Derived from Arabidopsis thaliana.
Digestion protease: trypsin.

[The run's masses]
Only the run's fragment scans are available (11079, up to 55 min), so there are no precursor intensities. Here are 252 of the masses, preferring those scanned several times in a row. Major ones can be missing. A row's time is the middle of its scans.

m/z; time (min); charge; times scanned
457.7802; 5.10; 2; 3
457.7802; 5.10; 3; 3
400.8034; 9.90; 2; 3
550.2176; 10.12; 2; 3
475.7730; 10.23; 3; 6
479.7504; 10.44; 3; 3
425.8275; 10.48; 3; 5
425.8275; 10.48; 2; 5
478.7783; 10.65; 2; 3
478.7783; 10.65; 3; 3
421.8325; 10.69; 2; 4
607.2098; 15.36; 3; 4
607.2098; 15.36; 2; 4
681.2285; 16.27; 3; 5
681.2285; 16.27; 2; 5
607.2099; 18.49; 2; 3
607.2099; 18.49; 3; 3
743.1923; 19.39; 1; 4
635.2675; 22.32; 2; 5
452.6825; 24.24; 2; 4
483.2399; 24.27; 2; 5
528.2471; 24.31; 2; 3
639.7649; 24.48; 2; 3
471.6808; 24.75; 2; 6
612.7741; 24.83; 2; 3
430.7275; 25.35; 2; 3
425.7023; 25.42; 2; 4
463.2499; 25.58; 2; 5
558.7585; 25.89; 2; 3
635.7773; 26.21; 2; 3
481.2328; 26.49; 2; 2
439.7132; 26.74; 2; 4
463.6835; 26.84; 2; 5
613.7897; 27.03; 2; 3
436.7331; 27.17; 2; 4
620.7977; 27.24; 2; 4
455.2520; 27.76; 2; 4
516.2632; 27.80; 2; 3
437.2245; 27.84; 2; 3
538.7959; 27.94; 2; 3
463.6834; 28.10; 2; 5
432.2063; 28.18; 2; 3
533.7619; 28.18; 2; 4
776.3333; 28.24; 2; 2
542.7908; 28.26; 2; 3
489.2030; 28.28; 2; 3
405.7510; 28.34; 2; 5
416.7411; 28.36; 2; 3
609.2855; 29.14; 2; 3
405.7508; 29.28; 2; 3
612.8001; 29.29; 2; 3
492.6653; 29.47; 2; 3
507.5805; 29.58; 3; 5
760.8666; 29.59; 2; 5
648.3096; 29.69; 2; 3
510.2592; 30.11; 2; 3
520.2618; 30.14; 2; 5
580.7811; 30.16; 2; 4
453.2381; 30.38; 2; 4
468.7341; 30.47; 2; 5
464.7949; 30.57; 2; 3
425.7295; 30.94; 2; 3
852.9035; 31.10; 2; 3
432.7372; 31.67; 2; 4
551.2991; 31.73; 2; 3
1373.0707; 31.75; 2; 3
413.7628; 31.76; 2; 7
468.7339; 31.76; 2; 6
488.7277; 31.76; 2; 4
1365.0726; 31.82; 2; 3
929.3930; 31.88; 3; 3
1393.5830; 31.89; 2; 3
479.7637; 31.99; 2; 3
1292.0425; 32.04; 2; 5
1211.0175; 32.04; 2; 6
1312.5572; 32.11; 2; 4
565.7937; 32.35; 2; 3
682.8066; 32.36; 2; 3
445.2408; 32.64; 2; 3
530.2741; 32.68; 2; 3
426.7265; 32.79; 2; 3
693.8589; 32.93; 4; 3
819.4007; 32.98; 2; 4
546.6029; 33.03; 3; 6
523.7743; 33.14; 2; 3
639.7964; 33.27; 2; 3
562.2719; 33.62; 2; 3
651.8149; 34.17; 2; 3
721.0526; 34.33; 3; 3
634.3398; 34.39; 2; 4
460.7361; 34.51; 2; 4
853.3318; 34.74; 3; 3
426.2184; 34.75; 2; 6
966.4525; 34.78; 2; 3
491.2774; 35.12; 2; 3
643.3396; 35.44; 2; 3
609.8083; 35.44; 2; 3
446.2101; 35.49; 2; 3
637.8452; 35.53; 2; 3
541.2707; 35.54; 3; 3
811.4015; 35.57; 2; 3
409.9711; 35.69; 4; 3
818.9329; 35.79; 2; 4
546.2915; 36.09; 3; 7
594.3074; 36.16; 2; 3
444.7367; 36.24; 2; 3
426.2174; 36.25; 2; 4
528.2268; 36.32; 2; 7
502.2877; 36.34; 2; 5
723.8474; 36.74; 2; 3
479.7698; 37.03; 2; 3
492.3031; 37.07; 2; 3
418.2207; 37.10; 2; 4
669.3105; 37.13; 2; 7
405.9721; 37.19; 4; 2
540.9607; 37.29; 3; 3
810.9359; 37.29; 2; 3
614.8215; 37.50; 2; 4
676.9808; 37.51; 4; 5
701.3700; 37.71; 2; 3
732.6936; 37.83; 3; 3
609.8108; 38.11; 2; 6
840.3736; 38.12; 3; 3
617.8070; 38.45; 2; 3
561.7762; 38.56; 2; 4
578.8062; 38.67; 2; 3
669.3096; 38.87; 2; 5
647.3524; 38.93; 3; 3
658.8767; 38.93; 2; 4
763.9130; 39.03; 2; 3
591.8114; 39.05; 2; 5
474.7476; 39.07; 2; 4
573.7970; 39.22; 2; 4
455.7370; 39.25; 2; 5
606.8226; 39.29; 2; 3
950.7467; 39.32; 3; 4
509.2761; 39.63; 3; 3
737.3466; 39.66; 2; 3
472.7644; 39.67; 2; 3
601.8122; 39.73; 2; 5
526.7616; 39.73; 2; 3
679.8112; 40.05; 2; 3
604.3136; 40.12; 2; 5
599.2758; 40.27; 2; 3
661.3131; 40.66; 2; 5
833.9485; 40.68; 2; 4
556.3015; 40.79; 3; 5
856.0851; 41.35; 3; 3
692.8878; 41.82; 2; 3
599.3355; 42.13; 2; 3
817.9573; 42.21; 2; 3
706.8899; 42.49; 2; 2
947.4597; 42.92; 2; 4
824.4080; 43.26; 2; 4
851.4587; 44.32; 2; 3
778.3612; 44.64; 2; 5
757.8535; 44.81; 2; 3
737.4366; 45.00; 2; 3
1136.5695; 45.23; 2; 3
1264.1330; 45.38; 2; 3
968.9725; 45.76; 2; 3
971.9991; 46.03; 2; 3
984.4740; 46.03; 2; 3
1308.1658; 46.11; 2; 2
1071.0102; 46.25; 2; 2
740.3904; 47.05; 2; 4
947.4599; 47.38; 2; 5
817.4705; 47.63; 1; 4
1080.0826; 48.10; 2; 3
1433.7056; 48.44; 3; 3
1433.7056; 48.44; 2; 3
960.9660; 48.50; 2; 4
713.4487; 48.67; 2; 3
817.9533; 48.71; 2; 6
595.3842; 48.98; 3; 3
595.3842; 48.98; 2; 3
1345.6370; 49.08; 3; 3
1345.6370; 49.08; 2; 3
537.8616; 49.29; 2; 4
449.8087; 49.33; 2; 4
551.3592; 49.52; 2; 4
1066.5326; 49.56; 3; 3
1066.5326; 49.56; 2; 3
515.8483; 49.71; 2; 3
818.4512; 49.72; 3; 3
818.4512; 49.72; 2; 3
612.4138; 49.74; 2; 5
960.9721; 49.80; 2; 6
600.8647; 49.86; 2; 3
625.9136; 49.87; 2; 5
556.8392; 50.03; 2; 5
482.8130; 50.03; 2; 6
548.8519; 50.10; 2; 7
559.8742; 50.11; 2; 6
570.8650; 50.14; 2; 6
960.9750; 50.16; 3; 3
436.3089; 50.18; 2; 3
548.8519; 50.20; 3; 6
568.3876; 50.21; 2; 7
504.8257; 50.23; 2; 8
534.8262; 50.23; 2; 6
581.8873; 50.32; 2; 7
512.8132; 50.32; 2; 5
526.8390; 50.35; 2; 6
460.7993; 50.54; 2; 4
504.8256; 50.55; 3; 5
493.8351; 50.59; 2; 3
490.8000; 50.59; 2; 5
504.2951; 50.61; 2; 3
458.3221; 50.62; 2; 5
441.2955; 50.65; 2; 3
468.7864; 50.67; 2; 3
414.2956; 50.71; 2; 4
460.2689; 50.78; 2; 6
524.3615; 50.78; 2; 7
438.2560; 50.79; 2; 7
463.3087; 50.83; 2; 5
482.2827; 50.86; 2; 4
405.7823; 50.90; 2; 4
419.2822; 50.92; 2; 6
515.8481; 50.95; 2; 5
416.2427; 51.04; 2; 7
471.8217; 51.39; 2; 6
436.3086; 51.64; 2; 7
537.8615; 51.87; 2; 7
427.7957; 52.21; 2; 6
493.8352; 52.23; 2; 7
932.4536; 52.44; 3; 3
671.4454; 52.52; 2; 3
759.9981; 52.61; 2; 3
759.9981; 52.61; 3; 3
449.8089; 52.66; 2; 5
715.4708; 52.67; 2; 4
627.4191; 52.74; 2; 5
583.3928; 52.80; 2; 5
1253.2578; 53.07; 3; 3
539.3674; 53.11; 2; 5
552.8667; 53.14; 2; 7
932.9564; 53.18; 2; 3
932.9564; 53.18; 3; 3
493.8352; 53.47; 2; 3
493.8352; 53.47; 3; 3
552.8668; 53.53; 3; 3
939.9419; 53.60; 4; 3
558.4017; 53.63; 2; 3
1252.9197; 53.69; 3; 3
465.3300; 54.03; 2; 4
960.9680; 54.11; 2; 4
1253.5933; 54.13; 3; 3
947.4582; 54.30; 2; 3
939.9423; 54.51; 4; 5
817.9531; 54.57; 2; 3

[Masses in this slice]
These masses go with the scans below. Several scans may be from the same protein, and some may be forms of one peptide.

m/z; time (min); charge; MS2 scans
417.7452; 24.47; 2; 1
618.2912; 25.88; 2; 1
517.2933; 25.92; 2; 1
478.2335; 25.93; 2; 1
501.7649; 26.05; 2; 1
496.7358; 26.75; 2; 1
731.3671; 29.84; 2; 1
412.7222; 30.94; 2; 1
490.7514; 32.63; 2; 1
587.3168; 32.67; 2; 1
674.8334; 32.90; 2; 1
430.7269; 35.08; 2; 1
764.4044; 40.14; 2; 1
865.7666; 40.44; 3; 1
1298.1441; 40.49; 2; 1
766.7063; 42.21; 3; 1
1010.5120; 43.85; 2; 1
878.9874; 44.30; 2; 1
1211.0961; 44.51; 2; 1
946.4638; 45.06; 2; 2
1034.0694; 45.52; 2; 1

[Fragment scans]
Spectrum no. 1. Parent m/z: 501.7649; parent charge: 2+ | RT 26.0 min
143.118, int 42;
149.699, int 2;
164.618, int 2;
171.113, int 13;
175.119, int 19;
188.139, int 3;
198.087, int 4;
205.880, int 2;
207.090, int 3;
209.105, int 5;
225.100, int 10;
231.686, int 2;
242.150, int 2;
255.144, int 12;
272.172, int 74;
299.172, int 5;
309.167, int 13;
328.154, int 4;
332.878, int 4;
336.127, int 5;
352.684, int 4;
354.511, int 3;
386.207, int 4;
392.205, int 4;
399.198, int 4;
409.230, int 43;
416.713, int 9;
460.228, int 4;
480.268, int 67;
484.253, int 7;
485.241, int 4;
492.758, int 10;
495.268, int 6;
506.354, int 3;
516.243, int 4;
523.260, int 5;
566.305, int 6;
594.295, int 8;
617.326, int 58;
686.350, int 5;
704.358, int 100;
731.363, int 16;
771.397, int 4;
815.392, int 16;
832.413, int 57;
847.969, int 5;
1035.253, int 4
Best candidate: GLQSHAHPR
How sure: confident
From: SNF1-related protein kinase catalytic subunit alpha KIN11 (KIN11, P92958)
Interpreted peaks:
143.118, int 42 a2;
149.699, int 2 none;
164.618, int 2 none;
171.113, int 13 b2;
175.119, int 19 y1;
188.139, int 3 none;
198.087, int 4 none;
205.880, int 2 none;
207.090, int 3 internal-SH-H2O;
209.105, int 5 internal-HA;
225.100, int 10 internal-SH;
231.686, int 2 none;
242.150, int 2 internal-LQ;
255.144, int 12 y2-NH3;
272.172, int 74 y2;
299.172, int 5 b3;
309.167, int 13 y5++;
328.154, int 4 none;
332.878, int 4 none;
336.127, int 5 none;
352.684, int 4 y6++;
354.511, int 3 none;
386.207, int 4 b4;
392.205, int 4 y3-NH3;
399.198, int 4 none;
409.230, int 43 y3;
416.713, int 9 y7++;
460.228, int 4 none;
480.268, int 67 y4;
484.253, int 7 none;
485.241, int 4 none;
492.758, int 10 precursor-H2O++;
495.268, int 6 a5;
506.354, int 3 none;
516.243, int 4 none;
523.260, int 5 b5;
566.305, int 6 a6;
594.295, int 8 b6;
617.326, int 58 y5;
686.350, int 5 y6-H2O;
704.358, int 100 y6;
731.363, int 16 b7;
771.397, int 4 none;
815.392, int 16 y7-NH3;
832.413, int 57 y7;
847.969, int 5 none;
1035.253, int 4 none

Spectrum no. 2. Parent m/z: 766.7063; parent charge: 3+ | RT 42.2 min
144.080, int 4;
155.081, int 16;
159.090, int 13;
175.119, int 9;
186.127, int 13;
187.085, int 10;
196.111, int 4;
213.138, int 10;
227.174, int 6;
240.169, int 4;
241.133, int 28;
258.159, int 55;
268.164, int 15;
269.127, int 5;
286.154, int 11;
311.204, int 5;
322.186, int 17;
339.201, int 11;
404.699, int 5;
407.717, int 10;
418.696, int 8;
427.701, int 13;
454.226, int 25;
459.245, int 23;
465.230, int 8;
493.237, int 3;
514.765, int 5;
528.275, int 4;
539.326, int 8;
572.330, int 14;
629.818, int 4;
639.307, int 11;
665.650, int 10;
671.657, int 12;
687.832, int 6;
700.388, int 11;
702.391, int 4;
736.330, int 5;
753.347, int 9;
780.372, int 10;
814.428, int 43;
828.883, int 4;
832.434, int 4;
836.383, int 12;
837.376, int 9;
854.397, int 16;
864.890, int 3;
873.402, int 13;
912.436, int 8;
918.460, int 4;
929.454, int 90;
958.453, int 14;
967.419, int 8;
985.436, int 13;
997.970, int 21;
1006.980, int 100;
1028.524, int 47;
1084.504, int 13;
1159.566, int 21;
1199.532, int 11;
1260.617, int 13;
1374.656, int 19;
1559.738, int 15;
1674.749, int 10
Best candidate: WVPGLADGQNTMVN[+0.9840]NQLHFR
How sure: confident
From: SNF1-related protein kinase catalytic subunit alpha KIN11 (KIN11, P92958)
Interpreted peaks:
144.080, int 4 none;
155.081, int 16 internal-PG;
159.090, int 13 immonium W;
175.119, int 9 y1;
186.127, int 13 none;
187.085, int 10 none;
196.111, int 4 none;
213.138, int 10 none;
227.174, int 6 none;
240.169, int 4 none;
241.133, int 28 none;
258.159, int 55 a2;
268.164, int 15 internal-PGL;
269.127, int 5 none;
286.154, int 11 b2;
311.204, int 5 none;
322.186, int 17 y2;
339.201, int 11 internal-PGLA;
404.699, int 5 none;
407.717, int 10 y6++;
418.696, int 8 none;
427.701, int 13 none;
454.226, int 25 internal-PGLAD;
459.245, int 23 y3;
465.230, int 8 y7++;
493.237, int 3 none;
514.765, int 5 y8++;
528.275, int 4 none;
539.326, int 8 none;
572.330, int 14 y4;
629.818, int 4 none;
639.307, int 11 y17+++;
665.650, int 10 none;
671.657, int 12 y18+++;
687.832, int 6 y11++;
700.388, int 11 y5;
702.391, int 4 none;
736.330, int 5 none;
753.347, int 9 none;
780.372, int 10 y13++;
814.428, int 43 y6;
828.883, int 4 y14-H2O++;
832.434, int 4 none;
836.383, int 12 none;
837.376, int 9 none;
854.397, int 16 none;
864.890, int 3 y15-NH3++;
873.402, int 13 y15++;
912.436, int 8 y7-NH3;
918.460, int 4 none;
929.454, int 90 y7;
958.453, int 14 y17++;
967.419, int 8 none;
985.436, int 13 none;
997.970, int 21 y18-H2O++;
1006.980, int 100 y18++;
1028.524, int 47 y8;
1084.504, int 13 none;
1159.566, int 21 y9;
1199.532, int 11 none;
1260.617, int 13 y10;
1374.656, int 19 y11;
1559.738, int 15 y13;
1674.749, int 10 y14

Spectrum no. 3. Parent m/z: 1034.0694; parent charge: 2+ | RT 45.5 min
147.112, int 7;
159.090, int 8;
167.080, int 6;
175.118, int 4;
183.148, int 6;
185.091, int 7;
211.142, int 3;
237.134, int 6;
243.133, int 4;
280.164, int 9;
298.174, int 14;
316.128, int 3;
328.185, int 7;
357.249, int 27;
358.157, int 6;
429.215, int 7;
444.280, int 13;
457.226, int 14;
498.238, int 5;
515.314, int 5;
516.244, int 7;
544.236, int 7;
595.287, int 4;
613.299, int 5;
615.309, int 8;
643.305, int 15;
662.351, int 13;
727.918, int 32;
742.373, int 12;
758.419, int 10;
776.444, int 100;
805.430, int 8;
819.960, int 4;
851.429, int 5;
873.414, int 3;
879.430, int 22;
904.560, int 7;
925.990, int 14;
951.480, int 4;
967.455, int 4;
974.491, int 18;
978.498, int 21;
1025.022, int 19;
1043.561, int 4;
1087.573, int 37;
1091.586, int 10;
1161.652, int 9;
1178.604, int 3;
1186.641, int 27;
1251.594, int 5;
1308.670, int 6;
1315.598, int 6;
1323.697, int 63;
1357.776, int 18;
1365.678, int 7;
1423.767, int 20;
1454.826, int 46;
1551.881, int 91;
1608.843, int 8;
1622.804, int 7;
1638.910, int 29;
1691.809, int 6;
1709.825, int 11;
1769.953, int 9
Best candidate: PSLMSPPPVQEGGLLLYLR
How sure: confident
From: Exocyst complex component SEC10b (SEC10b, X5JB51) (or a close relative)
Interpreted peaks:
147.112, int 7 none;
159.090, int 8 none;
167.080, int 6 b2-H2O;
175.118, int 4 y1;
183.148, int 6 none;
185.091, int 7 b2;
211.142, int 3 none;
237.134, int 6 none;
243.133, int 4 none;
280.164, int 9 b3-H2O;
298.174, int 14 b3;
316.128, int 3 internal-MSP;
328.185, int 7 none;
357.249, int 27 none;
358.157, int 6 none;
429.215, int 7 b4;
444.280, int 13 none;
457.226, int 14 none;
498.238, int 5 b5-H2O;
515.314, int 5 none;
516.244, int 7 b5;
544.236, int 7 none;
595.287, int 4 b6-H2O;
613.299, int 5 b6;
615.309, int 8 none;
643.305, int 15 none;
662.351, int 13 none;
727.918, int 32 y13++;
742.373, int 12 none;
758.419, int 10 none;
776.444, int 100 y14++;
805.430, int 8 none;
819.960, int 4 y15++;
851.429, int 5 none;
873.414, int 3 none;
879.430, int 22 none;
904.560, int 7 y8;
925.990, int 14 none;
951.480, int 4 none;
967.455, int 4 none;
974.491, int 18 none;
978.498, int 21 none;
1025.022, int 19 none;
1043.561, int 4 none;
1087.573, int 37 none;
1091.586, int 10 none;
1161.652, int 9 y10;
1178.604, int 3 none;
1186.641, int 27 none;
1251.594, int 5 none;
1308.670, int 6 none;
1315.598, int 6 none;
1323.697, int 63 none;
1357.776, int 18 y12;
1365.678, int 7 none;
1423.767, int 20 none;
1454.826, int 46 y13;
1551.881, int 91 y14;
1608.843, int 8 none;
1622.804, int 7 none;
1638.910, int 29 y15;
1691.809, int 6 none;
1709.825, int 11 none;
1769.953, int 9 y16

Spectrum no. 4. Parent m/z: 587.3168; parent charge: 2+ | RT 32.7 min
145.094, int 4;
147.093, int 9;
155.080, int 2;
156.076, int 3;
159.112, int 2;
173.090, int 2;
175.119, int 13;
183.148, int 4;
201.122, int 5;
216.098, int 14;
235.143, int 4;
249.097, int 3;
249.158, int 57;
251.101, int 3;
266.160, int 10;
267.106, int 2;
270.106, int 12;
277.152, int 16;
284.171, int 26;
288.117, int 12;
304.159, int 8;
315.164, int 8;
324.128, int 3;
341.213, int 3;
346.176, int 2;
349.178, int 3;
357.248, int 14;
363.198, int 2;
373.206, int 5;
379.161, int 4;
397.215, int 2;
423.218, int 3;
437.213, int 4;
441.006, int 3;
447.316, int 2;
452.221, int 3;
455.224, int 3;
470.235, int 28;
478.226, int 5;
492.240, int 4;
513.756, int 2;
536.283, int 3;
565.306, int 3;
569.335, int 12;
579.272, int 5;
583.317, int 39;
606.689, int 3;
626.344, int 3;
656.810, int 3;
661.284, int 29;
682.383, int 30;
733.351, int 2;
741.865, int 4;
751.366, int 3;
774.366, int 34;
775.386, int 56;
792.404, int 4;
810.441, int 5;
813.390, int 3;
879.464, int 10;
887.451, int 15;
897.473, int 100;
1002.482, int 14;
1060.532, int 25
Best candidate: IYSQVIGEHK
How sure: confident
From: 110 kDa U5 small nuclear ribonucleoprotein component CLO (CLO, Q9LNC5) (or a close relative)
Interpreted peaks:
145.094, int 4 none;
147.093, int 9 none;
155.080, int 2 none;
156.076, int 3 none;
159.112, int 2 none;
173.090, int 2 none;
175.119, int 13 none;
183.148, int 4 none;
201.122, int 5 none;
216.098, int 14 internal-SQ;
235.143, int 4 none;
249.097, int 3 internal-EH-H2O;
249.158, int 57 a2;
251.101, int 3 internal-YS;
266.160, int 10 y2-H2O;
267.106, int 2 internal-EH;
270.106, int 12 none;
277.152, int 16 b2;
284.171, int 26 y2;
288.117, int 12 none;
304.159, int 8 none;
315.164, int 8 internal-SQV;
324.128, int 3 internal-GEH;
341.213, int 3 internal-QVI;
346.176, int 2 b3-H2O;
349.178, int 3 none;
357.248, int 14 none;
363.198, int 2 none;
373.206, int 5 none;
379.161, int 4 internal-YSQ;
397.215, int 2 y7-NH3++;
423.218, int 3 none;
437.213, int 4 internal-IGEH;
441.006, int 3 none;
447.316, int 2 none;
452.221, int 3 y4-H2O;
455.224, int 3 none;
470.235, int 28 y4;
478.226, int 5 internal-YSQV;
492.240, int 4 b4;
513.756, int 2 none;
536.283, int 3 none;
565.306, int 3 y5-H2O;
569.335, int 12 none;
579.272, int 5 none;
583.317, int 39 y5;
606.689, int 3 none;
626.344, int 3 none;
656.810, int 3 none;
661.284, int 29 none;
682.383, int 30 y6;
733.351, int 2 none;
741.865, int 4 none;
751.366, int 3 none;
774.366, int 34 none;
775.386, int 56 none;
792.404, int 4 none;
810.441, int 5 y7;
813.390, int 3 none;
879.464, int 10 y8-H2O;
887.451, int 15 none;
897.473, int 100 y8;
1002.482, int 14 none;
1060.532, int 25 y9

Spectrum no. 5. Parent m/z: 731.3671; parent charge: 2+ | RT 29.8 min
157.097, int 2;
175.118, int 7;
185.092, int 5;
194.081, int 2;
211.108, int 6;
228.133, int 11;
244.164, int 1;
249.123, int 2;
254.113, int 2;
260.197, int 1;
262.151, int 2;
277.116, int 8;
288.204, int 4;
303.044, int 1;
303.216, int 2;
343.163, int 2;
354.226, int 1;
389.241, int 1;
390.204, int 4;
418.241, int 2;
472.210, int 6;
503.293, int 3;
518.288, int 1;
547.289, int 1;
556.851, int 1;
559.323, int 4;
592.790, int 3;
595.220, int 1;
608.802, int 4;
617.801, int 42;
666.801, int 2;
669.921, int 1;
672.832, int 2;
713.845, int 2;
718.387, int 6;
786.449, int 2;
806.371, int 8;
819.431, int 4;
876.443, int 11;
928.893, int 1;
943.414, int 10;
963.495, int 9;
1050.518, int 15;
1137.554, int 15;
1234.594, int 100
Best candidate: VQPSSSGTSQLQSR
How sure: confident
From: COP1-interacting protein 4 (CIP4, Q9C5U5)
Interpreted peaks:
157.097, int 2 internal-PS-CO;
175.118, int 7 y1;
185.092, int 5 internal-PS;
194.081, int 2 none;
211.108, int 6 b2-NH3;
228.133, int 11 b2;
244.164, int 1 none;
249.123, int 2 none;
254.113, int 2 none;
260.197, int 1 none;
262.151, int 2 y2;
277.116, int 8 none;
288.204, int 4 none;
303.044, int 1 none;
303.216, int 2 none;
343.163, int 2 none;
354.226, int 1 none;
389.241, int 1 none;
390.204, int 4 y3;
418.241, int 2 none;
472.210, int 6 none;
503.293, int 3 y4;
518.288, int 1 none;
547.289, int 1 none;
556.851, int 1 none;
559.323, int 4 none;
592.790, int 3 none;
595.220, int 1 none;
608.802, int 4 y12-H2O++;
617.801, int 42 y12++;
666.801, int 2 none;
669.921, int 1 none;
672.832, int 2 y13-H2O++;
713.845, int 2 none;
718.387, int 6 y6;
786.449, int 2 none;
806.371, int 8 none;
819.431, int 4 y7;
876.443, int 11 y8;
928.893, int 1 none;
943.414, int 10 none;
963.495, int 9 y9;
1050.518, int 15 y10;
1137.554, int 15 y11;
1234.594, int 100 y12

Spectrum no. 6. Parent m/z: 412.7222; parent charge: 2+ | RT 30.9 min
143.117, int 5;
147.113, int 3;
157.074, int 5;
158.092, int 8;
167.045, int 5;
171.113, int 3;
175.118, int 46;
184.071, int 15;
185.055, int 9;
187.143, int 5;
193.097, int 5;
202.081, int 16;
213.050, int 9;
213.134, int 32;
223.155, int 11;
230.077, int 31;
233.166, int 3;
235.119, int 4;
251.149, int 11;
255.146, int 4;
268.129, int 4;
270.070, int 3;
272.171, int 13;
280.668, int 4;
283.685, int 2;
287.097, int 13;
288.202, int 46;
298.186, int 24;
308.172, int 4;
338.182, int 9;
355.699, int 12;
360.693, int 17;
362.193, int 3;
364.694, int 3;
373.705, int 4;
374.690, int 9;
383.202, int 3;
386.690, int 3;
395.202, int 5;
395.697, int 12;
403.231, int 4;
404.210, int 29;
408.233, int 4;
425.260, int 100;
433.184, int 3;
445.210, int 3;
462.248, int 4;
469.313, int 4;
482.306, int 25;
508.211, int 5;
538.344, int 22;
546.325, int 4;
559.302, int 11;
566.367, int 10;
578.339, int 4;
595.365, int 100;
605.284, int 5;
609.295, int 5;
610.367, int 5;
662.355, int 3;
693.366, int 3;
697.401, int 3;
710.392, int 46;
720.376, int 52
Best candidate: NDGLHIR
How sure: confident
From: Uncharacterized protein AT4g08720 (At4g08720, Q9LDY3)
Interpreted peaks:
143.117, int 5 internal-GL-CO;
147.113, int 3 none;
157.074, int 5 none;
158.092, int 8 y1-NH3;
167.045, int 5 none;
171.113, int 3 internal-GL;
175.118, int 46 y1;
184.071, int 15 none;
185.055, int 9 none;
187.143, int 5 none;
193.097, int 5 none;
202.081, int 16 a2;
213.050, int 9 b2-NH3;
213.134, int 32 none;
223.155, int 11 internal-LH-CO;
230.077, int 31 b2;
233.166, int 3 none;
235.119, int 4 none;
251.149, int 11 internal-LH;
255.146, int 4 none;
268.129, int 4 none;
270.070, int 3 b3-NH3;
272.171, int 13 none;
280.668, int 4 none;
283.685, int 2 none;
287.097, int 13 b3;
288.202, int 46 y2;
298.186, int 24 y5++;
308.172, int 4 internal-GLH;
338.182, int 9 none;
355.699, int 12 y6++;
360.693, int 17 none;
362.193, int 3 none;
364.694, int 3 none;
373.705, int 4 none;
374.690, int 9 none;
383.202, int 3 none;
386.690, int 3 none;
395.202, int 5 none;
395.697, int 12 none;
403.231, int 4 none;
404.210, int 29 precursor-NH3++;
408.233, int 4 y3-NH3;
425.260, int 100 y3;
433.184, int 3 none;
445.210, int 3 none;
462.248, int 4 none;
469.313, int 4 none;
482.306, int 25 none;
508.211, int 5 none;
538.344, int 22 y4;
546.325, int 4 none;
559.302, int 11 none;
566.367, int 10 none;
578.339, int 4 y5-NH3;
595.365, int 100 y5;
605.284, int 5 none;
609.295, int 5 none;
610.367, int 5 none;
662.355, int 3 none;
693.366, int 3 y6-NH3;
697.401, int 3 none;
710.392, int 46 y6;
720.376, int 52 none

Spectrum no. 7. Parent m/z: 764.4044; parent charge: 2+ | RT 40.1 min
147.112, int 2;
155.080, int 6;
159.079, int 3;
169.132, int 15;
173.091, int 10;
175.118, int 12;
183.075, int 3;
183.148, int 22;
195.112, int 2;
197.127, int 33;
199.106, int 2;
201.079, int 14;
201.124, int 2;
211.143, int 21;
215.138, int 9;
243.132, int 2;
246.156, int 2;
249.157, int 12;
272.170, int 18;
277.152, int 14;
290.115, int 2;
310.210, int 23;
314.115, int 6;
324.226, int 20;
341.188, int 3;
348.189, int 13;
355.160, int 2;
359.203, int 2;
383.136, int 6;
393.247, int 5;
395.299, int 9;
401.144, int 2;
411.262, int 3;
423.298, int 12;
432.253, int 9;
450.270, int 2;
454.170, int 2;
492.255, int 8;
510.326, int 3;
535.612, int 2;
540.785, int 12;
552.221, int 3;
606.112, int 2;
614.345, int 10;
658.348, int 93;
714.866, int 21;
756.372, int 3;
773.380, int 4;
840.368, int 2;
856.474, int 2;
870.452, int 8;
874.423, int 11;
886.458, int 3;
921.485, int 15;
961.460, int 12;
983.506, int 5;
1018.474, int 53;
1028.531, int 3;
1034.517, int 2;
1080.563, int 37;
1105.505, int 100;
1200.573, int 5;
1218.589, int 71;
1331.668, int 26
Best candidate: VPILSGSTDPESVAR
How sure: confident
From: AP-2 complex subunit alpha-1 (ALPHA-ADR, Q8LPL6) (or a close relative)
Interpreted peaks:
147.112, int 2 none;
155.080, int 6 none;
159.079, int 3 none;
169.132, int 15 a2;
173.091, int 10 none;
175.118, int 12 y1;
183.075, int 3 none;
183.148, int 22 internal-PI-CO;
195.112, int 2 none;
197.127, int 33 b2;
199.106, int 2 none;
201.079, int 14 none;
201.124, int 2 internal-LS;
211.143, int 21 internal-PI;
215.138, int 9 none;
243.132, int 2 none;
246.156, int 2 y2;
249.157, int 12 none;
272.170, int 18 none;
277.152, int 14 none;
290.115, int 2 none;
310.210, int 23 b3;
314.115, int 6 none;
324.226, int 20 internal-PIL;
341.188, int 3 none;
348.189, int 13 none;
355.160, int 2 none;
359.203, int 2 none;
383.136, int 6 none;
393.247, int 5 none;
395.299, int 9 a4;
401.144, int 2 none;
411.262, int 3 none;
423.298, int 12 b4;
432.253, int 9 y4;
450.270, int 2 none;
454.170, int 2 none;
492.255, int 8 none;
510.326, int 3 b5;
535.612, int 2 none;
540.785, int 12 none;
552.221, int 3 none;
606.112, int 2 none;
614.345, int 10 none;
658.348, int 93 y6;
714.866, int 21 y14++;
756.372, int 3 none;
773.380, int 4 y7;
840.368, int 2 none;
856.474, int 2 none;
870.452, int 8 b9;
874.423, int 11 y8;
886.458, int 3 none;
921.485, int 15 none;
961.460, int 12 y9;
983.506, int 5 none;
1018.474, int 53 y10;
1028.531, int 3 none;
1034.517, int 2 none;
1080.563, int 37 none;
1105.505, int 100 y11;
1200.573, int 5 y12-H2O;
1218.589, int 71 y12;
1331.668, int 26 y13

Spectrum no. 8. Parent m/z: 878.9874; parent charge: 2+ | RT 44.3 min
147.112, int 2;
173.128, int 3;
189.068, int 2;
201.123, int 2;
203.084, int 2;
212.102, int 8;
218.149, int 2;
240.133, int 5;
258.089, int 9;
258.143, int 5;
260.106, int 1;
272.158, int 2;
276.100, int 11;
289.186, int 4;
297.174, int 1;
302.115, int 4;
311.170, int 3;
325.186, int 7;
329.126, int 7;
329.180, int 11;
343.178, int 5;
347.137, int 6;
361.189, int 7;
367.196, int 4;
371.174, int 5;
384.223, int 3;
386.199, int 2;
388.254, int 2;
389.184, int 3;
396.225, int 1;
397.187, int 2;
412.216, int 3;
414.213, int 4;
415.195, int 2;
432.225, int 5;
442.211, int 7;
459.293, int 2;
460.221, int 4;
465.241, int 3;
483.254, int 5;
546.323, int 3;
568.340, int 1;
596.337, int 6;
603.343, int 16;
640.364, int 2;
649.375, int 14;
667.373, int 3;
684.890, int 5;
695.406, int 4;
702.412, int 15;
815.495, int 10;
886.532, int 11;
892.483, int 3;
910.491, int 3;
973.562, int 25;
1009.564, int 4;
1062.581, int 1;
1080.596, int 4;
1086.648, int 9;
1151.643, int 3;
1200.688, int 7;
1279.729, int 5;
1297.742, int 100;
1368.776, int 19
Best candidate: MGSIAPNLSAIVGSAVAAK
How sure: confident
From: U4/U6 small nuclear ribonucleoprotein Prp31 homolog (PRP31, Q8RXN6)
Interpreted peaks:
147.112, int 2 y1;
173.128, int 3 none;
189.068, int 2 b2;
201.123, int 2 y2-NH3;
203.084, int 2 none;
212.102, int 8 internal-PN;
218.149, int 2 y2;
240.133, int 5 internal-GSI-H2O;
258.089, int 9 b3-H2O;
258.143, int 5 internal-GSI;
260.106, int 1 none;
272.158, int 2 y3-NH3;
276.100, int 11 b3;
289.186, int 4 y3;
297.174, int 1 none;
302.115, int 4 none;
311.170, int 3 none;
325.186, int 7 internal-PNL;
329.126, int 7 none;
329.180, int 11 internal-GSIA;
343.178, int 5 none;
347.137, int 6 none;
361.189, int 7 a4;
367.196, int 4 none;
371.174, int 5 b4-H2O;
384.223, int 3 none;
386.199, int 2 internal-NLSA;
388.254, int 2 y4;
389.184, int 3 b4;
396.225, int 1 internal-IAPN;
397.187, int 2 none;
412.216, int 3 internal-PNLS;
414.213, int 4 none;
415.195, int 2 none;
432.225, int 5 a5;
442.211, int 7 b5-H2O;
459.293, int 2 y5;
460.221, int 4 b5;
465.241, int 3 none;
483.254, int 5 internal-PNLSA;
546.323, int 3 y6;
568.340, int 1 none;
596.337, int 6 internal-PNLSAI;
603.343, int 16 y7;
640.364, int 2 y14-H2O++;
649.375, int 14 y14++;
667.373, int 3 none;
684.890, int 5 y15++;
695.406, int 4 none;
702.412, int 15 y8;
815.495, int 10 y9;
886.532, int 11 y10;
892.483, int 3 none;
910.491, int 3 none;
973.562, int 25 y11;
1009.564, int 4 none;
1062.581, int 1 none;
1080.596, int 4 none;
1086.648, int 9 y12;
1151.643, int 3 none;
1200.688, int 7 y13;
1279.729, int 5 y14-H2O;
1297.742, int 100 y14;
1368.776, int 19 y15

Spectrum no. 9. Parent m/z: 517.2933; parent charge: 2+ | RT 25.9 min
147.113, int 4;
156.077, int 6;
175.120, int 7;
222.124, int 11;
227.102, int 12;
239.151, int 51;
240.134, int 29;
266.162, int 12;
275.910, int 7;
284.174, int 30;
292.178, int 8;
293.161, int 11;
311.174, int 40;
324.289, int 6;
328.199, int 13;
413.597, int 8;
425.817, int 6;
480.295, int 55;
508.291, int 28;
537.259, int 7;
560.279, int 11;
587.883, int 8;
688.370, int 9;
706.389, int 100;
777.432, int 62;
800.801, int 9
Best candidate: QKAPEPVHK
How sure: confident
From: Eukaryotic translation initiation factor 3 subunit B (TIF3B1, Q9C5Z1)
Interpreted peaks:
147.113, int 4 y1;
156.077, int 6 none;
175.120, int 7 none;
222.124, int 11 none;
227.102, int 12 internal-PE;
239.151, int 51 b2-H2O;
240.134, int 29 b2-NH3;
266.162, int 12 y2-H2O;
275.910, int 7 none;
284.174, int 30 y2;
292.178, int 8 none;
293.161, int 11 none;
311.174, int 40 b3-NH3;
324.289, int 6 none;
328.199, int 13 b3;
413.597, int 8 none;
425.817, int 6 none;
480.295, int 55 y4;
508.291, int 28 precursor-H2O++;
537.259, int 7 none;
560.279, int 11 none;
587.883, int 8 none;
688.370, int 9 y6-H2O;
706.389, int 100 y6;
777.432, int 62 y7;
800.801, int 9 none

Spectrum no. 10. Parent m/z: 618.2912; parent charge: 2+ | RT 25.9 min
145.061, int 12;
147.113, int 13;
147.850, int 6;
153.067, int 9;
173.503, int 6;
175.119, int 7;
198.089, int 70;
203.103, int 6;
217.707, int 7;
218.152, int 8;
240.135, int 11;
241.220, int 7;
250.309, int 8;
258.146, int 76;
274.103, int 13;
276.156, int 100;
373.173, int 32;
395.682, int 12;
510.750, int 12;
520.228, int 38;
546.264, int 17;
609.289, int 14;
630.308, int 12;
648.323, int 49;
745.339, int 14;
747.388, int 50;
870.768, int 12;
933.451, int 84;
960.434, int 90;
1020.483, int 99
Best candidate: GSASGEVKEDEK
How sure: confident
From: Nodulin homeobox (NDX, F4JI44)
Interpreted peaks:
145.061, int 12 b2;
147.113, int 13 y1;
147.850, int 6 none;
153.067, int 9 none;
173.503, int 6 none;
175.119, int 7 none;
198.089, int 70 b3-H2O;
203.103, int 6 none;
217.707, int 7 none;
218.152, int 8 none;
240.135, int 11 none;
241.220, int 7 none;
250.309, int 8 none;
258.146, int 76 y2-H2O;
274.103, int 13 internal-SGE;
276.156, int 100 y2;
373.173, int 32 y3-H2O;
395.682, int 12 none;
510.750, int 12 y9++;
520.228, int 38 y4;
546.264, int 17 y10++;
609.289, int 14 precursor-H2O++;
630.308, int 12 y5-H2O;
648.323, int 49 y5;
745.339, int 14 none;
747.388, int 50 y6;
870.768, int 12 none;
933.451, int 84 y8;
960.434, int 90 b10;
1020.483, int 99 y9

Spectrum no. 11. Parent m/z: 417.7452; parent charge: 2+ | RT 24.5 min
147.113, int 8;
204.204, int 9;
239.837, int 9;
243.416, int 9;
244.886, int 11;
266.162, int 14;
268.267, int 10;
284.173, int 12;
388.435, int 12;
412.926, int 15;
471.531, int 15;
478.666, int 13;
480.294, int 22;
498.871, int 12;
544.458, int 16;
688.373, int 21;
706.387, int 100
Best candidate: KPEPVHK
How sure: fairly confident
From: a variant or close relative of Eukaryotic translation initiation factor 3 subunit B (TIF3B1, Q9C5Z1)
Interpreted peaks:
147.113, int 8 y1;
204.204, int 9 none;
239.837, int 9 none;
243.416, int 9 none;
244.886, int 11 none;
266.162, int 14 y2-H2O;
268.267, int 10 none;
284.173, int 12 y2;
388.435, int 12 none;
412.926, int 15 none;
471.531, int 15 none;
478.666, int 13 none;
480.294, int 22 y4;
498.871, int 12 none;
544.458, int 16 none;
688.373, int 21 b6;
706.387, int 100 y6

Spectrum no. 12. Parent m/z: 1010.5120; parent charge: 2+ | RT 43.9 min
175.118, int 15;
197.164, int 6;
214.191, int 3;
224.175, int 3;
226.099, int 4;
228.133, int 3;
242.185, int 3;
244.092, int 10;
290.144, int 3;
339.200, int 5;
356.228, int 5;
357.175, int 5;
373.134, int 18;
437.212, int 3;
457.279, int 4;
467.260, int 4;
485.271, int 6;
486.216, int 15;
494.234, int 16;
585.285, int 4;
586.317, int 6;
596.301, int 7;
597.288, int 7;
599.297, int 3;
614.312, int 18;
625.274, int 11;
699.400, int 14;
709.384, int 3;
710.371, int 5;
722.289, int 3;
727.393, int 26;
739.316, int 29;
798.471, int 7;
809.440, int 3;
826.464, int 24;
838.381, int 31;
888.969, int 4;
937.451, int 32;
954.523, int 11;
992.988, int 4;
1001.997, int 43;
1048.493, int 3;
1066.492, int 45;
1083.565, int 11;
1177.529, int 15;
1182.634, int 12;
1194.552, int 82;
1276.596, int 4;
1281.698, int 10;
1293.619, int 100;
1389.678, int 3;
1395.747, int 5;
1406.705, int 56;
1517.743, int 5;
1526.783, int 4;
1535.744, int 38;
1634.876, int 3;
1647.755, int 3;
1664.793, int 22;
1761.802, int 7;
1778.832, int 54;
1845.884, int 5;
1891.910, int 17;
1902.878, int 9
Best candidate: KINEEIVQEVVNMGFDR
How sure: confident
From: SNF1-related protein kinase catalytic subunit alpha KIN11 (KIN11, P92958)
Interpreted peaks:
175.118, int 15 y1;
197.164, int 6 none;
214.191, int 3 a2;
224.175, int 3 b2-H2O;
226.099, int 4 none;
228.133, int 3 internal-IN;
242.185, int 3 b2;
244.092, int 10 internal-NE;
290.144, int 3 y2;
339.200, int 5 b3-NH3;
356.228, int 5 b3;
357.175, int 5 internal-INE;
373.134, int 18 internal-NEE;
437.212, int 3 y3;
457.279, int 4 a4;
467.260, int 4 b4-H2O;
485.271, int 6 b4;
486.216, int 15 internal-INEE;
494.234, int 16 y4;
585.285, int 4 none;
586.317, int 6 a5;
596.301, int 7 b5-H2O;
597.288, int 7 b5-NH3;
599.297, int 3 none;
614.312, int 18 b5;
625.274, int 11 y5;
699.400, int 14 a6;
709.384, int 3 b6-H2O;
710.371, int 5 b6-NH3;
722.289, int 3 y6-NH3;
727.393, int 26 b6;
739.316, int 29 y6;
798.471, int 7 a7;
809.440, int 3 b7-NH3;
826.464, int 24 b7;
838.381, int 31 y7;
888.969, int 4 none;
937.451, int 32 y8;
954.523, int 11 b8;
992.988, int 4 none;
1001.997, int 43 precursor-NH3++;
1048.493, int 3 y9-H2O;
1066.492, int 45 y9;
1083.565, int 11 b9;
1177.529, int 15 y10-NH3;
1182.634, int 12 b10;
1194.552, int 82 y10;
1276.596, int 4 y11-NH3;
1281.698, int 10 b11;
1293.619, int 100 y11;
1389.678, int 3 y12-NH3;
1395.747, int 5 b12;
1406.705, int 56 y12;
1517.743, int 5 y13-H2O;
1526.783, int 4 b13;
1535.744, int 38 y13;
1634.876, int 3 none;
1647.755, int 3 y14-NH3;
1664.793, int 22 y14;
1761.802, int 7 y15-NH3;
1778.832, int 54 y15;
1845.884, int 5 b16;
1891.910, int 17 y16;
1902.878, int 9 none

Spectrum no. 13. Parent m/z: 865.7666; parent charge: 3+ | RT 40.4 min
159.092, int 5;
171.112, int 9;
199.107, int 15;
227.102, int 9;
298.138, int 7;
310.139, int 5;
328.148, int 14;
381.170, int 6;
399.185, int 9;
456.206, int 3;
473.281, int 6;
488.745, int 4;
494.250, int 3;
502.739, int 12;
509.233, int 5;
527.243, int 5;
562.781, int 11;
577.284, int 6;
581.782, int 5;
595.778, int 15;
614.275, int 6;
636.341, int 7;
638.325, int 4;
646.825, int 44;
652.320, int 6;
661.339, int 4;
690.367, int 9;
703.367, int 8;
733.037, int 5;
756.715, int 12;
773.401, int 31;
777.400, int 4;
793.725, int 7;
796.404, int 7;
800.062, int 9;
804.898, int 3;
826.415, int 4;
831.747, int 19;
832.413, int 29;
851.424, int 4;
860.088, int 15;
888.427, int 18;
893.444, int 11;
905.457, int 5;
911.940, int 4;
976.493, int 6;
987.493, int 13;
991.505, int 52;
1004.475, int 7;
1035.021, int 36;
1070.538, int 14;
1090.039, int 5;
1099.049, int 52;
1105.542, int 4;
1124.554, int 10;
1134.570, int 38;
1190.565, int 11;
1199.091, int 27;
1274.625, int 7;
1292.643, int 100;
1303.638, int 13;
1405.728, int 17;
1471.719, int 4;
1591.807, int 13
Best candidate: TPEAGASPVGHWIPAHVDHYGLGAR
How sure: confident
From: SNF1-related protein kinase catalytic subunit alpha KIN11 (KIN11, P92958)
Interpreted peaks:
159.092, int 5 immonium W;
171.112, int 9 a2;
199.107, int 15 b2;
227.102, int 9 internal-PE;
298.138, int 7 internal-PEA;
310.139, int 5 b3-H2O;
328.148, int 14 b3;
381.170, int 6 none;
399.185, int 9 b4;
456.206, int 3 b5;
473.281, int 6 y5;
488.745, int 4 none;
494.250, int 3 y9++;
502.739, int 12 b11++;
509.233, int 5 b6-H2O;
527.243, int 5 b6;
562.781, int 11 y10++;
577.284, int 6 internal-PVGHW;
581.782, int 5 none;
595.778, int 15 b12++;
614.275, int 6 b7;
636.341, int 7 y6;
638.325, int 4 none;
646.825, int 44 y12++;
652.320, int 6 b13++;
661.339, int 4 none;
690.367, int 9 internal-PVGHWI;
703.367, int 8 y13++;
733.037, int 5 none;
756.715, int 12 y22+++;
773.401, int 31 y7;
777.400, int 4 none;
793.725, int 7 none;
796.404, int 7 y14++;
800.062, int 9 none;
804.898, int 3 b16++;
826.415, int 4 none;
831.747, int 19 none;
832.413, int 29 none;
851.424, int 4 none;
860.088, int 15 precursor-NH3+++;
888.427, int 18 y8;
893.444, int 11 y16++;
905.457, int 5 none;
911.940, int 4 b18++;
976.493, int 6 none;
987.493, int 13 y9;
991.505, int 52 y18++;
1004.475, int 7 b11;
1035.021, int 36 y19++;
1070.538, int 14 y20++;
1090.039, int 5 y21-H2O++;
1099.049, int 52 y21++;
1105.542, int 4 none;
1124.554, int 10 y10;
1134.570, int 38 y22++;
1190.565, int 11 none;
1199.091, int 27 y23++;
1274.625, int 7 y12-H2O;
1292.643, int 100 y12;
1303.638, int 13 b13;
1405.728, int 17 y13;
1471.719, int 4 b15;
1591.807, int 13 y14

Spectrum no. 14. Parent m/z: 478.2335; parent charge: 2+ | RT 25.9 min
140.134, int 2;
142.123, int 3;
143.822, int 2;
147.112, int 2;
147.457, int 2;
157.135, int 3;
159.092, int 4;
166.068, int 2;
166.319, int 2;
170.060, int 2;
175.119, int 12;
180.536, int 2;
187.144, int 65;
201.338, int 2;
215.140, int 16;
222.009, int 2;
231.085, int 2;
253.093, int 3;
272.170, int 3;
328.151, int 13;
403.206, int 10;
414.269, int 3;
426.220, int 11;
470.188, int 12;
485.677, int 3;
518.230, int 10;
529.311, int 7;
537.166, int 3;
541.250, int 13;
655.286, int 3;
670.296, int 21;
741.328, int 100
Best candidate: TLAEDNHR
How sure: confident
From: Uncharacterized protein (AXX17_At2g30890, A0A178VM25)
Interpreted peaks:
140.134, int 2 none;
142.123, int 3 none;
143.822, int 2 none;
147.112, int 2 none;
147.457, int 2 none;
157.135, int 3 none;
159.092, int 4 none;
166.068, int 2 none;
166.319, int 2 none;
170.060, int 2 none;
175.119, int 12 y1;
180.536, int 2 none;
187.144, int 65 a2;
201.338, int 2 none;
215.140, int 16 b2;
222.009, int 2 none;
231.085, int 2 none;
253.093, int 3 none;
272.170, int 3 none;
328.151, int 13 none;
403.206, int 10 none;
414.269, int 3 none;
426.220, int 11 y3;
470.188, int 12 none;
485.677, int 3 none;
518.230, int 10 none;
529.311, int 7 none;
537.166, int 3 none;
541.250, int 13 y4;
655.286, int 3 none;
670.296, int 21 y5;
741.328, int 100 y6

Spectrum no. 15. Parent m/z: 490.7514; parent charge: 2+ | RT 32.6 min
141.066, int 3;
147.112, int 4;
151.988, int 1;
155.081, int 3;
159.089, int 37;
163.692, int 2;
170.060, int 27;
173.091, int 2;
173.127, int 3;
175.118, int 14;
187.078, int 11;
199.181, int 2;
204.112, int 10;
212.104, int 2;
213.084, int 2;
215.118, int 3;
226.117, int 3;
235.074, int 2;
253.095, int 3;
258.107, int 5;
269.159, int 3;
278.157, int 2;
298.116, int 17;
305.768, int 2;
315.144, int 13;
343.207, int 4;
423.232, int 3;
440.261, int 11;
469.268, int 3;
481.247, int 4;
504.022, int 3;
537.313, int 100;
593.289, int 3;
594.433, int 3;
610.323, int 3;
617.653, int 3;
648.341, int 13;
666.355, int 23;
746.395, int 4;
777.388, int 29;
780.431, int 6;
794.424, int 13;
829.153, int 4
Best candidate: WQEPPPAR
How sure: confident
From: U4/U6 small nuclear ribonucleoprotein Prp31 homolog (PRP31, Q8RXN6)
Interpreted peaks:
141.066, int 3 none;
147.112, int 4 none;
151.988, int 1 none;
155.081, int 3 none;
159.089, int 37 immonium W;
163.692, int 2 none;
170.060, int 27 none;
173.091, int 2 none;
173.127, int 3 none;
175.118, int 14 y1;
187.078, int 11 none;
199.181, int 2 none;
204.112, int 10 none;
212.104, int 2 none;
213.084, int 2 none;
215.118, int 3 none;
226.117, int 3 none;
235.074, int 2 none;
253.095, int 3 none;
258.107, int 5 internal-QE;
269.159, int 3 y5++;
278.157, int 2 none;
298.116, int 17 b2-NH3;
305.768, int 2 none;
315.144, int 13 b2;
343.207, int 4 y3;
423.232, int 3 y4-NH3;
440.261, int 11 y4;
469.268, int 3 none;
481.247, int 4 none;
504.022, int 3 none;
537.313, int 100 y5;
593.289, int 3 none;
594.433, int 3 none;
610.323, int 3 none;
617.653, int 3 none;
648.341, int 13 y6-H2O;
666.355, int 23 y6;
746.395, int 4 none;
777.388, int 29 y7-NH3;
780.431, int 6 none;
794.424, int 13 none;
829.153, int 4 none

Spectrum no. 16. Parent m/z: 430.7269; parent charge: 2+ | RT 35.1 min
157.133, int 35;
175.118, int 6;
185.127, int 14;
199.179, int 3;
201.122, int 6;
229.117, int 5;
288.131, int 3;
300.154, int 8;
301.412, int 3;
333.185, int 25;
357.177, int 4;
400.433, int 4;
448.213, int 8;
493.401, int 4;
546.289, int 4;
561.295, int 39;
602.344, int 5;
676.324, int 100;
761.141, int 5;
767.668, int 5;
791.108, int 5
Best candidate: ALDLDSAR
How sure: confident
From: U4/U6 small nuclear ribonucleoprotein Prp31 homolog (PRP31, Q8RXN6)
Interpreted peaks:
157.133, int 35 a2;
175.118, int 6 y1;
185.127, int 14 b2;
199.179, int 3 none;
201.122, int 6 internal-LD-CO;
229.117, int 5 internal-LD;
288.131, int 3 none;
300.154, int 8 b3;
301.412, int 3 none;
333.185, int 25 y3;
357.177, int 4 none;
400.433, int 4 none;
448.213, int 8 y4;
493.401, int 4 none;
546.289, int 4 none;
561.295, int 39 y5;
602.344, int 5 none;
676.324, int 100 y6;
761.141, int 5 none;
767.668, int 5 none;
791.108, int 5 none

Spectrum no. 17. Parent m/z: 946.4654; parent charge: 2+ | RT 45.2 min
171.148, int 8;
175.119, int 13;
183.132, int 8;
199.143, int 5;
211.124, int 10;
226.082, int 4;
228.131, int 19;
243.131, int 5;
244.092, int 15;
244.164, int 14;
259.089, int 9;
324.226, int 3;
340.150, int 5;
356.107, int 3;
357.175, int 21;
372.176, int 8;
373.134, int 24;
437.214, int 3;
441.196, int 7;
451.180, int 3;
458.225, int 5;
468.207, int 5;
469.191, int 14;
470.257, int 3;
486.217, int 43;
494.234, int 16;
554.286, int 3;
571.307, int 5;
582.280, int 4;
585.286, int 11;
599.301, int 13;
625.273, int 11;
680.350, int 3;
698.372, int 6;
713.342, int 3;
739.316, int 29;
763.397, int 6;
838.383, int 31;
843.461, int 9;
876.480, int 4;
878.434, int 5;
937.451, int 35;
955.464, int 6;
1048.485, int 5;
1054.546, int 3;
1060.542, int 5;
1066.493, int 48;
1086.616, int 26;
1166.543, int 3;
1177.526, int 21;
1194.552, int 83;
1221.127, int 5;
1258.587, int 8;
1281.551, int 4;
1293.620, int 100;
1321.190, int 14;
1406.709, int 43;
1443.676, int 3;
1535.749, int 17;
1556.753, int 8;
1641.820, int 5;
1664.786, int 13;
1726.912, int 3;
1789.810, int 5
Relative to scan 12, the neutral mass is about 128.09 Da lighter. The peaks in common include that scan's y7, y8, y9, y10, y11, y12, y13 and y14. Moved by the same mass: scan 12's b3 to 228.131 (b2 here), b4 to 357.175 (b3 here), b5 to 486.217 (b4 here), b6 to 599.301 (b5 here), b7 to 698.372 (b6 here).
Best candidate: INEEIVQEVVNMGFDR
How sure: confident
From: SNF1-related protein kinase catalytic subunit alpha KIN11 (KIN11, P92958)
Interpreted peaks:
171.148, int 8 internal-VV-CO;
175.119, int 13 y1;
183.132, int 8 none;
199.143, int 5 internal-VV;
211.124, int 10 none;
226.082, int 4 internal-NE-H2O;
228.131, int 19 b2;
243.131, int 5 internal-EI;
244.092, int 15 internal-NE;
244.164, int 14 none;
259.089, int 9 internal-EE;
324.226, int 3 none;
340.150, int 5 b3-NH3;
356.107, int 3 none;
357.175, int 21 b3;
372.176, int 8 internal-EEI;
373.134, int 24 internal-NEE;
437.214, int 3 y3;
441.196, int 7 none;
451.180, int 3 none;
458.225, int 5 a4;
468.207, int 5 b4-H2O;
469.191, int 14 b4-NH3;
470.257, int 3 internal-EIVQ;
486.217, int 43 b4;
494.234, int 16 y4;
554.286, int 3 none;
571.307, int 5 a5;
582.280, int 4 b5-NH3;
585.286, int 11 none;
599.301, int 13 b5;
625.273, int 11 y5;
680.350, int 3 none;
698.372, int 6 b6;
713.342, int 3 none;
739.316, int 29 y6;
763.397, int 6 none;
838.383, int 31 y7;
843.461, int 9 none;
876.480, int 4 none;
878.434, int 5 none;
937.451, int 35 y8;
955.464, int 6 b8;
1048.485, int 5 y9-H2O;
1054.546, int 3 b9;
1060.542, int 5 none;
1066.493, int 48 y9;
1086.616, int 26 none;
1166.543, int 3 none;
1177.526, int 21 y10-NH3;
1194.552, int 83 y10;
1221.127, int 5 none;
1258.587, int 8 none;
1281.551, int 4 none;
1293.620, int 100 y11;
1321.190, int 14 none;
1406.709, int 43 y12;
1443.676, int 3 none;
1535.749, int 17 y13;
1556.753, int 8 none;
1641.820, int 5 none;
1664.786, int 13 y14;
1726.912, int 3 none;
1789.810, int 5 none

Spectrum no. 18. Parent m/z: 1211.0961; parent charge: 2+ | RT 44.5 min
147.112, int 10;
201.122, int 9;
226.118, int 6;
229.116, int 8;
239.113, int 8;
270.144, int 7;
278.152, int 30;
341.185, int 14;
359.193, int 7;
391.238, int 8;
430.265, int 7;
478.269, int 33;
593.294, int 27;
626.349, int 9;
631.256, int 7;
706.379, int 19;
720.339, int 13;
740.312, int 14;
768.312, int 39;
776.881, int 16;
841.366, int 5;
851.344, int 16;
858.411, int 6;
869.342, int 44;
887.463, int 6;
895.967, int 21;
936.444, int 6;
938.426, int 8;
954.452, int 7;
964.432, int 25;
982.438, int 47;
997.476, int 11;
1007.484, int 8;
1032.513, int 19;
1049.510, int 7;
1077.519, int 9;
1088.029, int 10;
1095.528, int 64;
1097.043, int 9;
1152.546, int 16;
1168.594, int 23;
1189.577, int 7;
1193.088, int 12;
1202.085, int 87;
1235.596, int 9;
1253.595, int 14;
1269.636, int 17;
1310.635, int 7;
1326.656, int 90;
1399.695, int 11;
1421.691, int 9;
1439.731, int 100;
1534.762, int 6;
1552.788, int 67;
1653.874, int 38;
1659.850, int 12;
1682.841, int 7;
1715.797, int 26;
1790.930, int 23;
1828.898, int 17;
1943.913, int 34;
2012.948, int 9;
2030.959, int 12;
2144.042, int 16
Best candidate: VEESGEHTILGTGELYLDSIMK
How sure: confident
From: 110 kDa U5 small nuclear ribonucleoprotein component CLO (CLO, Q9LNC5)
Interpreted peaks:
147.112, int 10 y1;
201.122, int 9 a2;
226.118, int 6 none;
229.116, int 8 b2;
239.113, int 8 internal-HT;
270.144, int 7 none;
278.152, int 30 y2;
341.185, int 14 none;
359.193, int 7 none;
391.238, int 8 y3;
430.265, int 7 none;
478.269, int 33 y4;
593.294, int 27 y5;
626.349, int 9 none;
631.256, int 7 b6;
706.379, int 19 y6;
720.339, int 13 b14++;
740.312, int 14 none;
768.312, int 39 b7;
776.881, int 16 b15++;
841.366, int 5 none;
851.344, int 16 b8-H2O;
858.411, int 6 b16++;
869.342, int 44 none;
887.463, int 6 y16-NH3++;
895.967, int 21 y16++;
936.444, int 6 none;
938.426, int 8 none;
954.452, int 7 a9;
964.432, int 25 b9-H2O;
982.438, int 47 b9;
997.476, int 11 none;
1007.484, int 8 none;
1032.513, int 19 y19++;
1049.510, int 7 none;
1077.519, int 9 b10-H2O;
1088.029, int 10 y20-H2O++;
1095.528, int 64 b10;
1097.043, int 9 y20++;
1152.546, int 16 b11;
1168.594, int 23 y10;
1189.577, int 7 none;
1193.088, int 12 none;
1202.085, int 87 precursor-H2O++;
1235.596, int 9 b12-H2O;
1253.595, int 14 b12;
1269.636, int 17 y11;
1310.635, int 7 b13;
1326.656, int 90 y12;
1399.695, int 11 none;
1421.691, int 9 none;
1439.731, int 100 y13;
1534.762, int 6 b15-H2O;
1552.788, int 67 none;
1653.874, int 38 y15;
1659.850, int 12 none;
1682.841, int 7 none;
1715.797, int 26 b16;
1790.930, int 23 y16;
1828.898, int 17 b17;
1943.913, int 34 b18;
2012.948, int 9 b19-H2O;
2030.959, int 12 b19;
2144.042, int 16 b20

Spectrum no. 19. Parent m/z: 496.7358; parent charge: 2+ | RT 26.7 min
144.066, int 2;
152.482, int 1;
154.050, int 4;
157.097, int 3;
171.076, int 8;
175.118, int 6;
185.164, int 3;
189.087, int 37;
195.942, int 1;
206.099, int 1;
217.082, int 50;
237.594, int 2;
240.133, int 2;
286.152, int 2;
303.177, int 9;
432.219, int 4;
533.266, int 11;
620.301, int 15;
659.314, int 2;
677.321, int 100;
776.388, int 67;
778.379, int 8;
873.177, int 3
Best candidate: SEVGSTEGAR
How sure: confident
From: Uncharacterized protein (AXX17_At2g30890, A0A178VM25)
Interpreted peaks:
144.066, int 2 none;
152.482, int 1 none;
154.050, int 4 none;
157.097, int 3 internal-VG;
171.076, int 8 none;
175.118, int 6 y1;
185.164, int 3 none;
189.087, int 37 a2;
195.942, int 1 none;
206.099, int 1 none;
217.082, int 50 b2;
237.594, int 2 none;
240.133, int 2 none;
286.152, int 2 y3-NH3;
303.177, int 9 y3;
432.219, int 4 y4;
533.266, int 11 y5;
620.301, int 15 y6;
659.314, int 2 y7-H2O;
677.321, int 100 y7;
776.388, int 67 y8;
778.379, int 8 none;
873.177, int 3 none

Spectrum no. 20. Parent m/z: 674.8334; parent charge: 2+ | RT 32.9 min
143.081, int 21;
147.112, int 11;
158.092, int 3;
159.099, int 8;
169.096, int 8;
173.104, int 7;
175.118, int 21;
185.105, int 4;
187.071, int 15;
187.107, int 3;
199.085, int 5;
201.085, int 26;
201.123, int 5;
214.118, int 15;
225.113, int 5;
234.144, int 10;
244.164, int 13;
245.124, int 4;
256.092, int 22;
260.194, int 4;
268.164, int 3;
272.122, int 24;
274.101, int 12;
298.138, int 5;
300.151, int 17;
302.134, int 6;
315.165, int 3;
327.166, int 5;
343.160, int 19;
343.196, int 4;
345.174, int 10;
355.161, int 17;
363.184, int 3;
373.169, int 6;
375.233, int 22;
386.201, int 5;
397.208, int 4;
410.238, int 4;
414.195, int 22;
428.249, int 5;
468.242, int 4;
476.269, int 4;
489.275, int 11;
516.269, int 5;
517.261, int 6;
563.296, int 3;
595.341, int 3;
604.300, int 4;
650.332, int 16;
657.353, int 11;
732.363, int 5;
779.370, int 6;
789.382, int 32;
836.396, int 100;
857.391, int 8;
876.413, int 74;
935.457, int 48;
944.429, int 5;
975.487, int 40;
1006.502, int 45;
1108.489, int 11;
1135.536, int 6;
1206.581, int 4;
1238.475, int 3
Best candidate: AAAEAVGESSLESK
How sure: confident
From: DExH-box ATP-dependent RNA helicase DExH10 (HEN2, Q9ZVW2)
Interpreted peaks:
143.081, int 21 b2;
147.112, int 11 y1;
158.092, int 3 none;
159.099, int 8 none;
169.096, int 8 none;
173.104, int 7 none;
175.118, int 21 none;
185.105, int 4 none;
187.071, int 15 internal-GE;
187.107, int 3 none;
199.085, int 5 none;
201.085, int 26 internal-AE;
201.123, int 5 internal-SL;
214.118, int 15 b3;
225.113, int 5 none;
234.144, int 10 y2;
244.164, int 13 none;
245.124, int 4 none;
256.092, int 22 internal-GES-H2O;
260.194, int 4 none;
268.164, int 3 none;
272.122, int 24 internal-AAE;
274.101, int 12 internal-GES;
298.138, int 5 none;
300.151, int 17 internal-EAV;
302.134, int 6 none;
315.165, int 3 a4;
327.166, int 5 none;
343.160, int 19 b4;
343.196, int 4 none;
345.174, int 10 y3-H2O;
355.161, int 17 none;
363.184, int 3 y3;
373.169, int 6 internal-VGES;
375.233, int 22 none;
386.201, int 5 a5;
397.208, int 4 none;
410.238, int 4 none;
414.195, int 22 b5;
428.249, int 5 none;
468.242, int 4 y9++;
476.269, int 4 y4;
489.275, int 11 none;
516.269, int 5 none;
517.261, int 6 none;
563.296, int 3 y5;
595.341, int 3 none;
604.300, int 4 none;
650.332, int 16 y6;
657.353, int 11 none;
732.363, int 5 none;
779.370, int 6 y7;
789.382, int 32 none;
836.396, int 100 y8;
857.391, int 8 none;
876.413, int 74 none;
935.457, int 48 y9;
944.429, int 5 none;
975.487, int 40 none;
1006.502, int 45 y10;
1108.489, int 11 none;
1135.536, int 6 y11;
1206.581, int 4 y12;
1238.475, int 3 none

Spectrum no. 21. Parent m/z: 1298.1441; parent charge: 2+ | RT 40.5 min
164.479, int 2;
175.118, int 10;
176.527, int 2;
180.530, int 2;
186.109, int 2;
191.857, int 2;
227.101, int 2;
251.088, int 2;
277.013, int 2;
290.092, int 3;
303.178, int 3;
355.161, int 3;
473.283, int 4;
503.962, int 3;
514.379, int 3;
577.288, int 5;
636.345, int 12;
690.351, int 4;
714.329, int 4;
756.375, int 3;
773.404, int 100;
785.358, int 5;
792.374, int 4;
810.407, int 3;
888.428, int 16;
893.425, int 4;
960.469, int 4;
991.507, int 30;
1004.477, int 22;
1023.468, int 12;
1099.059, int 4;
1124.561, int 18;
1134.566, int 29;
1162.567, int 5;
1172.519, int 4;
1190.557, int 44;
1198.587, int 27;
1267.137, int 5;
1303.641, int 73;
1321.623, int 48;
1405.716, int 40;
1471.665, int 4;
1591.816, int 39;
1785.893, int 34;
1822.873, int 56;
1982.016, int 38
Same neutral mass as scan 13, at another charge and at about the same time. Recurring here: scan 13's y7, y8, y10, y13, y14, y18++, y21++ and y22++.
Best candidate: TPEAGASPVGHWIPAHVDHYGLGAR
How sure: confident
From: SNF1-related protein kinase catalytic subunit alpha KIN11 (KIN11, P92958)
Interpreted peaks:
164.479, int 2 none;
175.118, int 10 y1;
176.527, int 2 none;
180.530, int 2 none;
186.109, int 2 none;
191.857, int 2 none;
227.101, int 2 internal-PE;
251.088, int 2 none;
277.013, int 2 none;
290.092, int 3 none;
303.178, int 3 y3;
355.161, int 3 internal-PEAG;
473.283, int 4 y5;
503.962, int 3 none;
514.379, int 3 none;
577.288, int 5 internal-PVGHW;
636.345, int 12 y6;
690.351, int 4 none;
714.329, int 4 none;
756.375, int 3 y7-NH3;
773.404, int 100 y7;
785.358, int 5 none;
792.374, int 4 b9-H2O;
810.407, int 3 b9;
888.428, int 16 y8;
893.425, int 4 none;
960.469, int 4 none;
991.507, int 30 y18++;
1004.477, int 22 b11;
1023.468, int 12 none;
1099.059, int 4 y21++;
1124.561, int 18 y10;
1134.566, int 29 y22++;
1162.567, int 5 a12;
1172.519, int 4 none;
1190.557, int 44 b12;
1198.587, int 27 none;
1267.137, int 5 none;
1303.641, int 73 b13;
1321.623, int 48 none;
1405.716, int 40 y13;
1471.665, int 4 none;
1591.816, int 39 y14;
1785.893, int 34 y16;
1822.873, int 56 b18;
1982.016, int 38 y18

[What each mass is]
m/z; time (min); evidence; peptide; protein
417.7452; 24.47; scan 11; KPEPVHK; a variant or close relative of TIF3B1
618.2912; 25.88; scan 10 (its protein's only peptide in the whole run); GSASGEVKEDEK; NDX (rests on one peptide)
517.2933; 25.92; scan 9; QKAPEPVHK; TIF3B1
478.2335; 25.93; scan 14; TLAEDNHR; Uncharacterized protein (A0A178VM25)
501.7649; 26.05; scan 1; GLQSHAHPR; KIN11
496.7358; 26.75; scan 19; SEVGSTEGAR; Uncharacterized protein (A0A178VM25)
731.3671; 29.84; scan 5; VQPSSSGTSQLQSR; CIP4
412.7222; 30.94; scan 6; NDGLHIR; Uncharacterized protein AT4g08720 (Q9LDY3)
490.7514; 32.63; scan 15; WQEPPPAR; PRP31
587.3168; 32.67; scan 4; IYSQVIGEHK; CLO (or a close relative)
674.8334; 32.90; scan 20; AAAEAVGESSLESK; HEN2
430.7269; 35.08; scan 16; ALDLDSAR; PRP31
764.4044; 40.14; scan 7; VPILSGSTDPESVAR; ALPHA-ADR (or a close relative)
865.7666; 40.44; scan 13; TPEAGASPVGHWIPAHVDHYGLGAR; KIN11
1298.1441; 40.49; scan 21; TPEAGASPVGHWIPAHVDHYGLGAR; KIN11
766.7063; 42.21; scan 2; WVPGLADGQNTMVN[+0.9840]NQLHFR; KIN11
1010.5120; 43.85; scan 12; KINEEIVQEVVNMGFDR; KIN11
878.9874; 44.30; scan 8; MGSIAPNLSAIVGSAVAAK; PRP31
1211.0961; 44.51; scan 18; VEESGEHTILGTGELYLDSIMK; CLO
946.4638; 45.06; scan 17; INEEIVQEVVNMGFDR; KIN11
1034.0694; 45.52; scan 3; PSLMSPPPVQEGGLLLYLR; SEC10b (or a close relative)

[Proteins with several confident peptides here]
- Scans 1, 2, 12, 13, 17 and 21: 5 peptides of SNF1-related protein kinase catalytic subunit alpha KIN11 (KIN11, P92958). These scans cover residues 293-309, 360-384, 396-404 and 433-452 of its 512 residues.
- Scans 4 and 18: 2 peptides of 110 kDa U5 small nuclear ribonucleoprotein component CLO (CLO, Q9LNC5). These scans cover residues 394-403 and 635-656 of its 987 residues. 1 of the peptides could also come from a close relative.
- Scans 8, 15 and 16: 3 peptides of U4/U6 small nuclear ribonucleoprotein Prp31 homolog (PRP31, Q8RXN6). These scans cover residues 195-202, 213-231 and 332-339 of its 485 residues.
- Scans 9 and 11: 2 peptides of Eukaryotic translation initiation factor 3 subunit B (TIF3B1, Q9C5Z1) or of its close relatives.
- Scans 14 and 19: 2 peptides of Uncharacterized protein (AXX17_At2g30890, A0A178VM25). These scans cover residues 56-63 and 217-226 of its 1280 residues.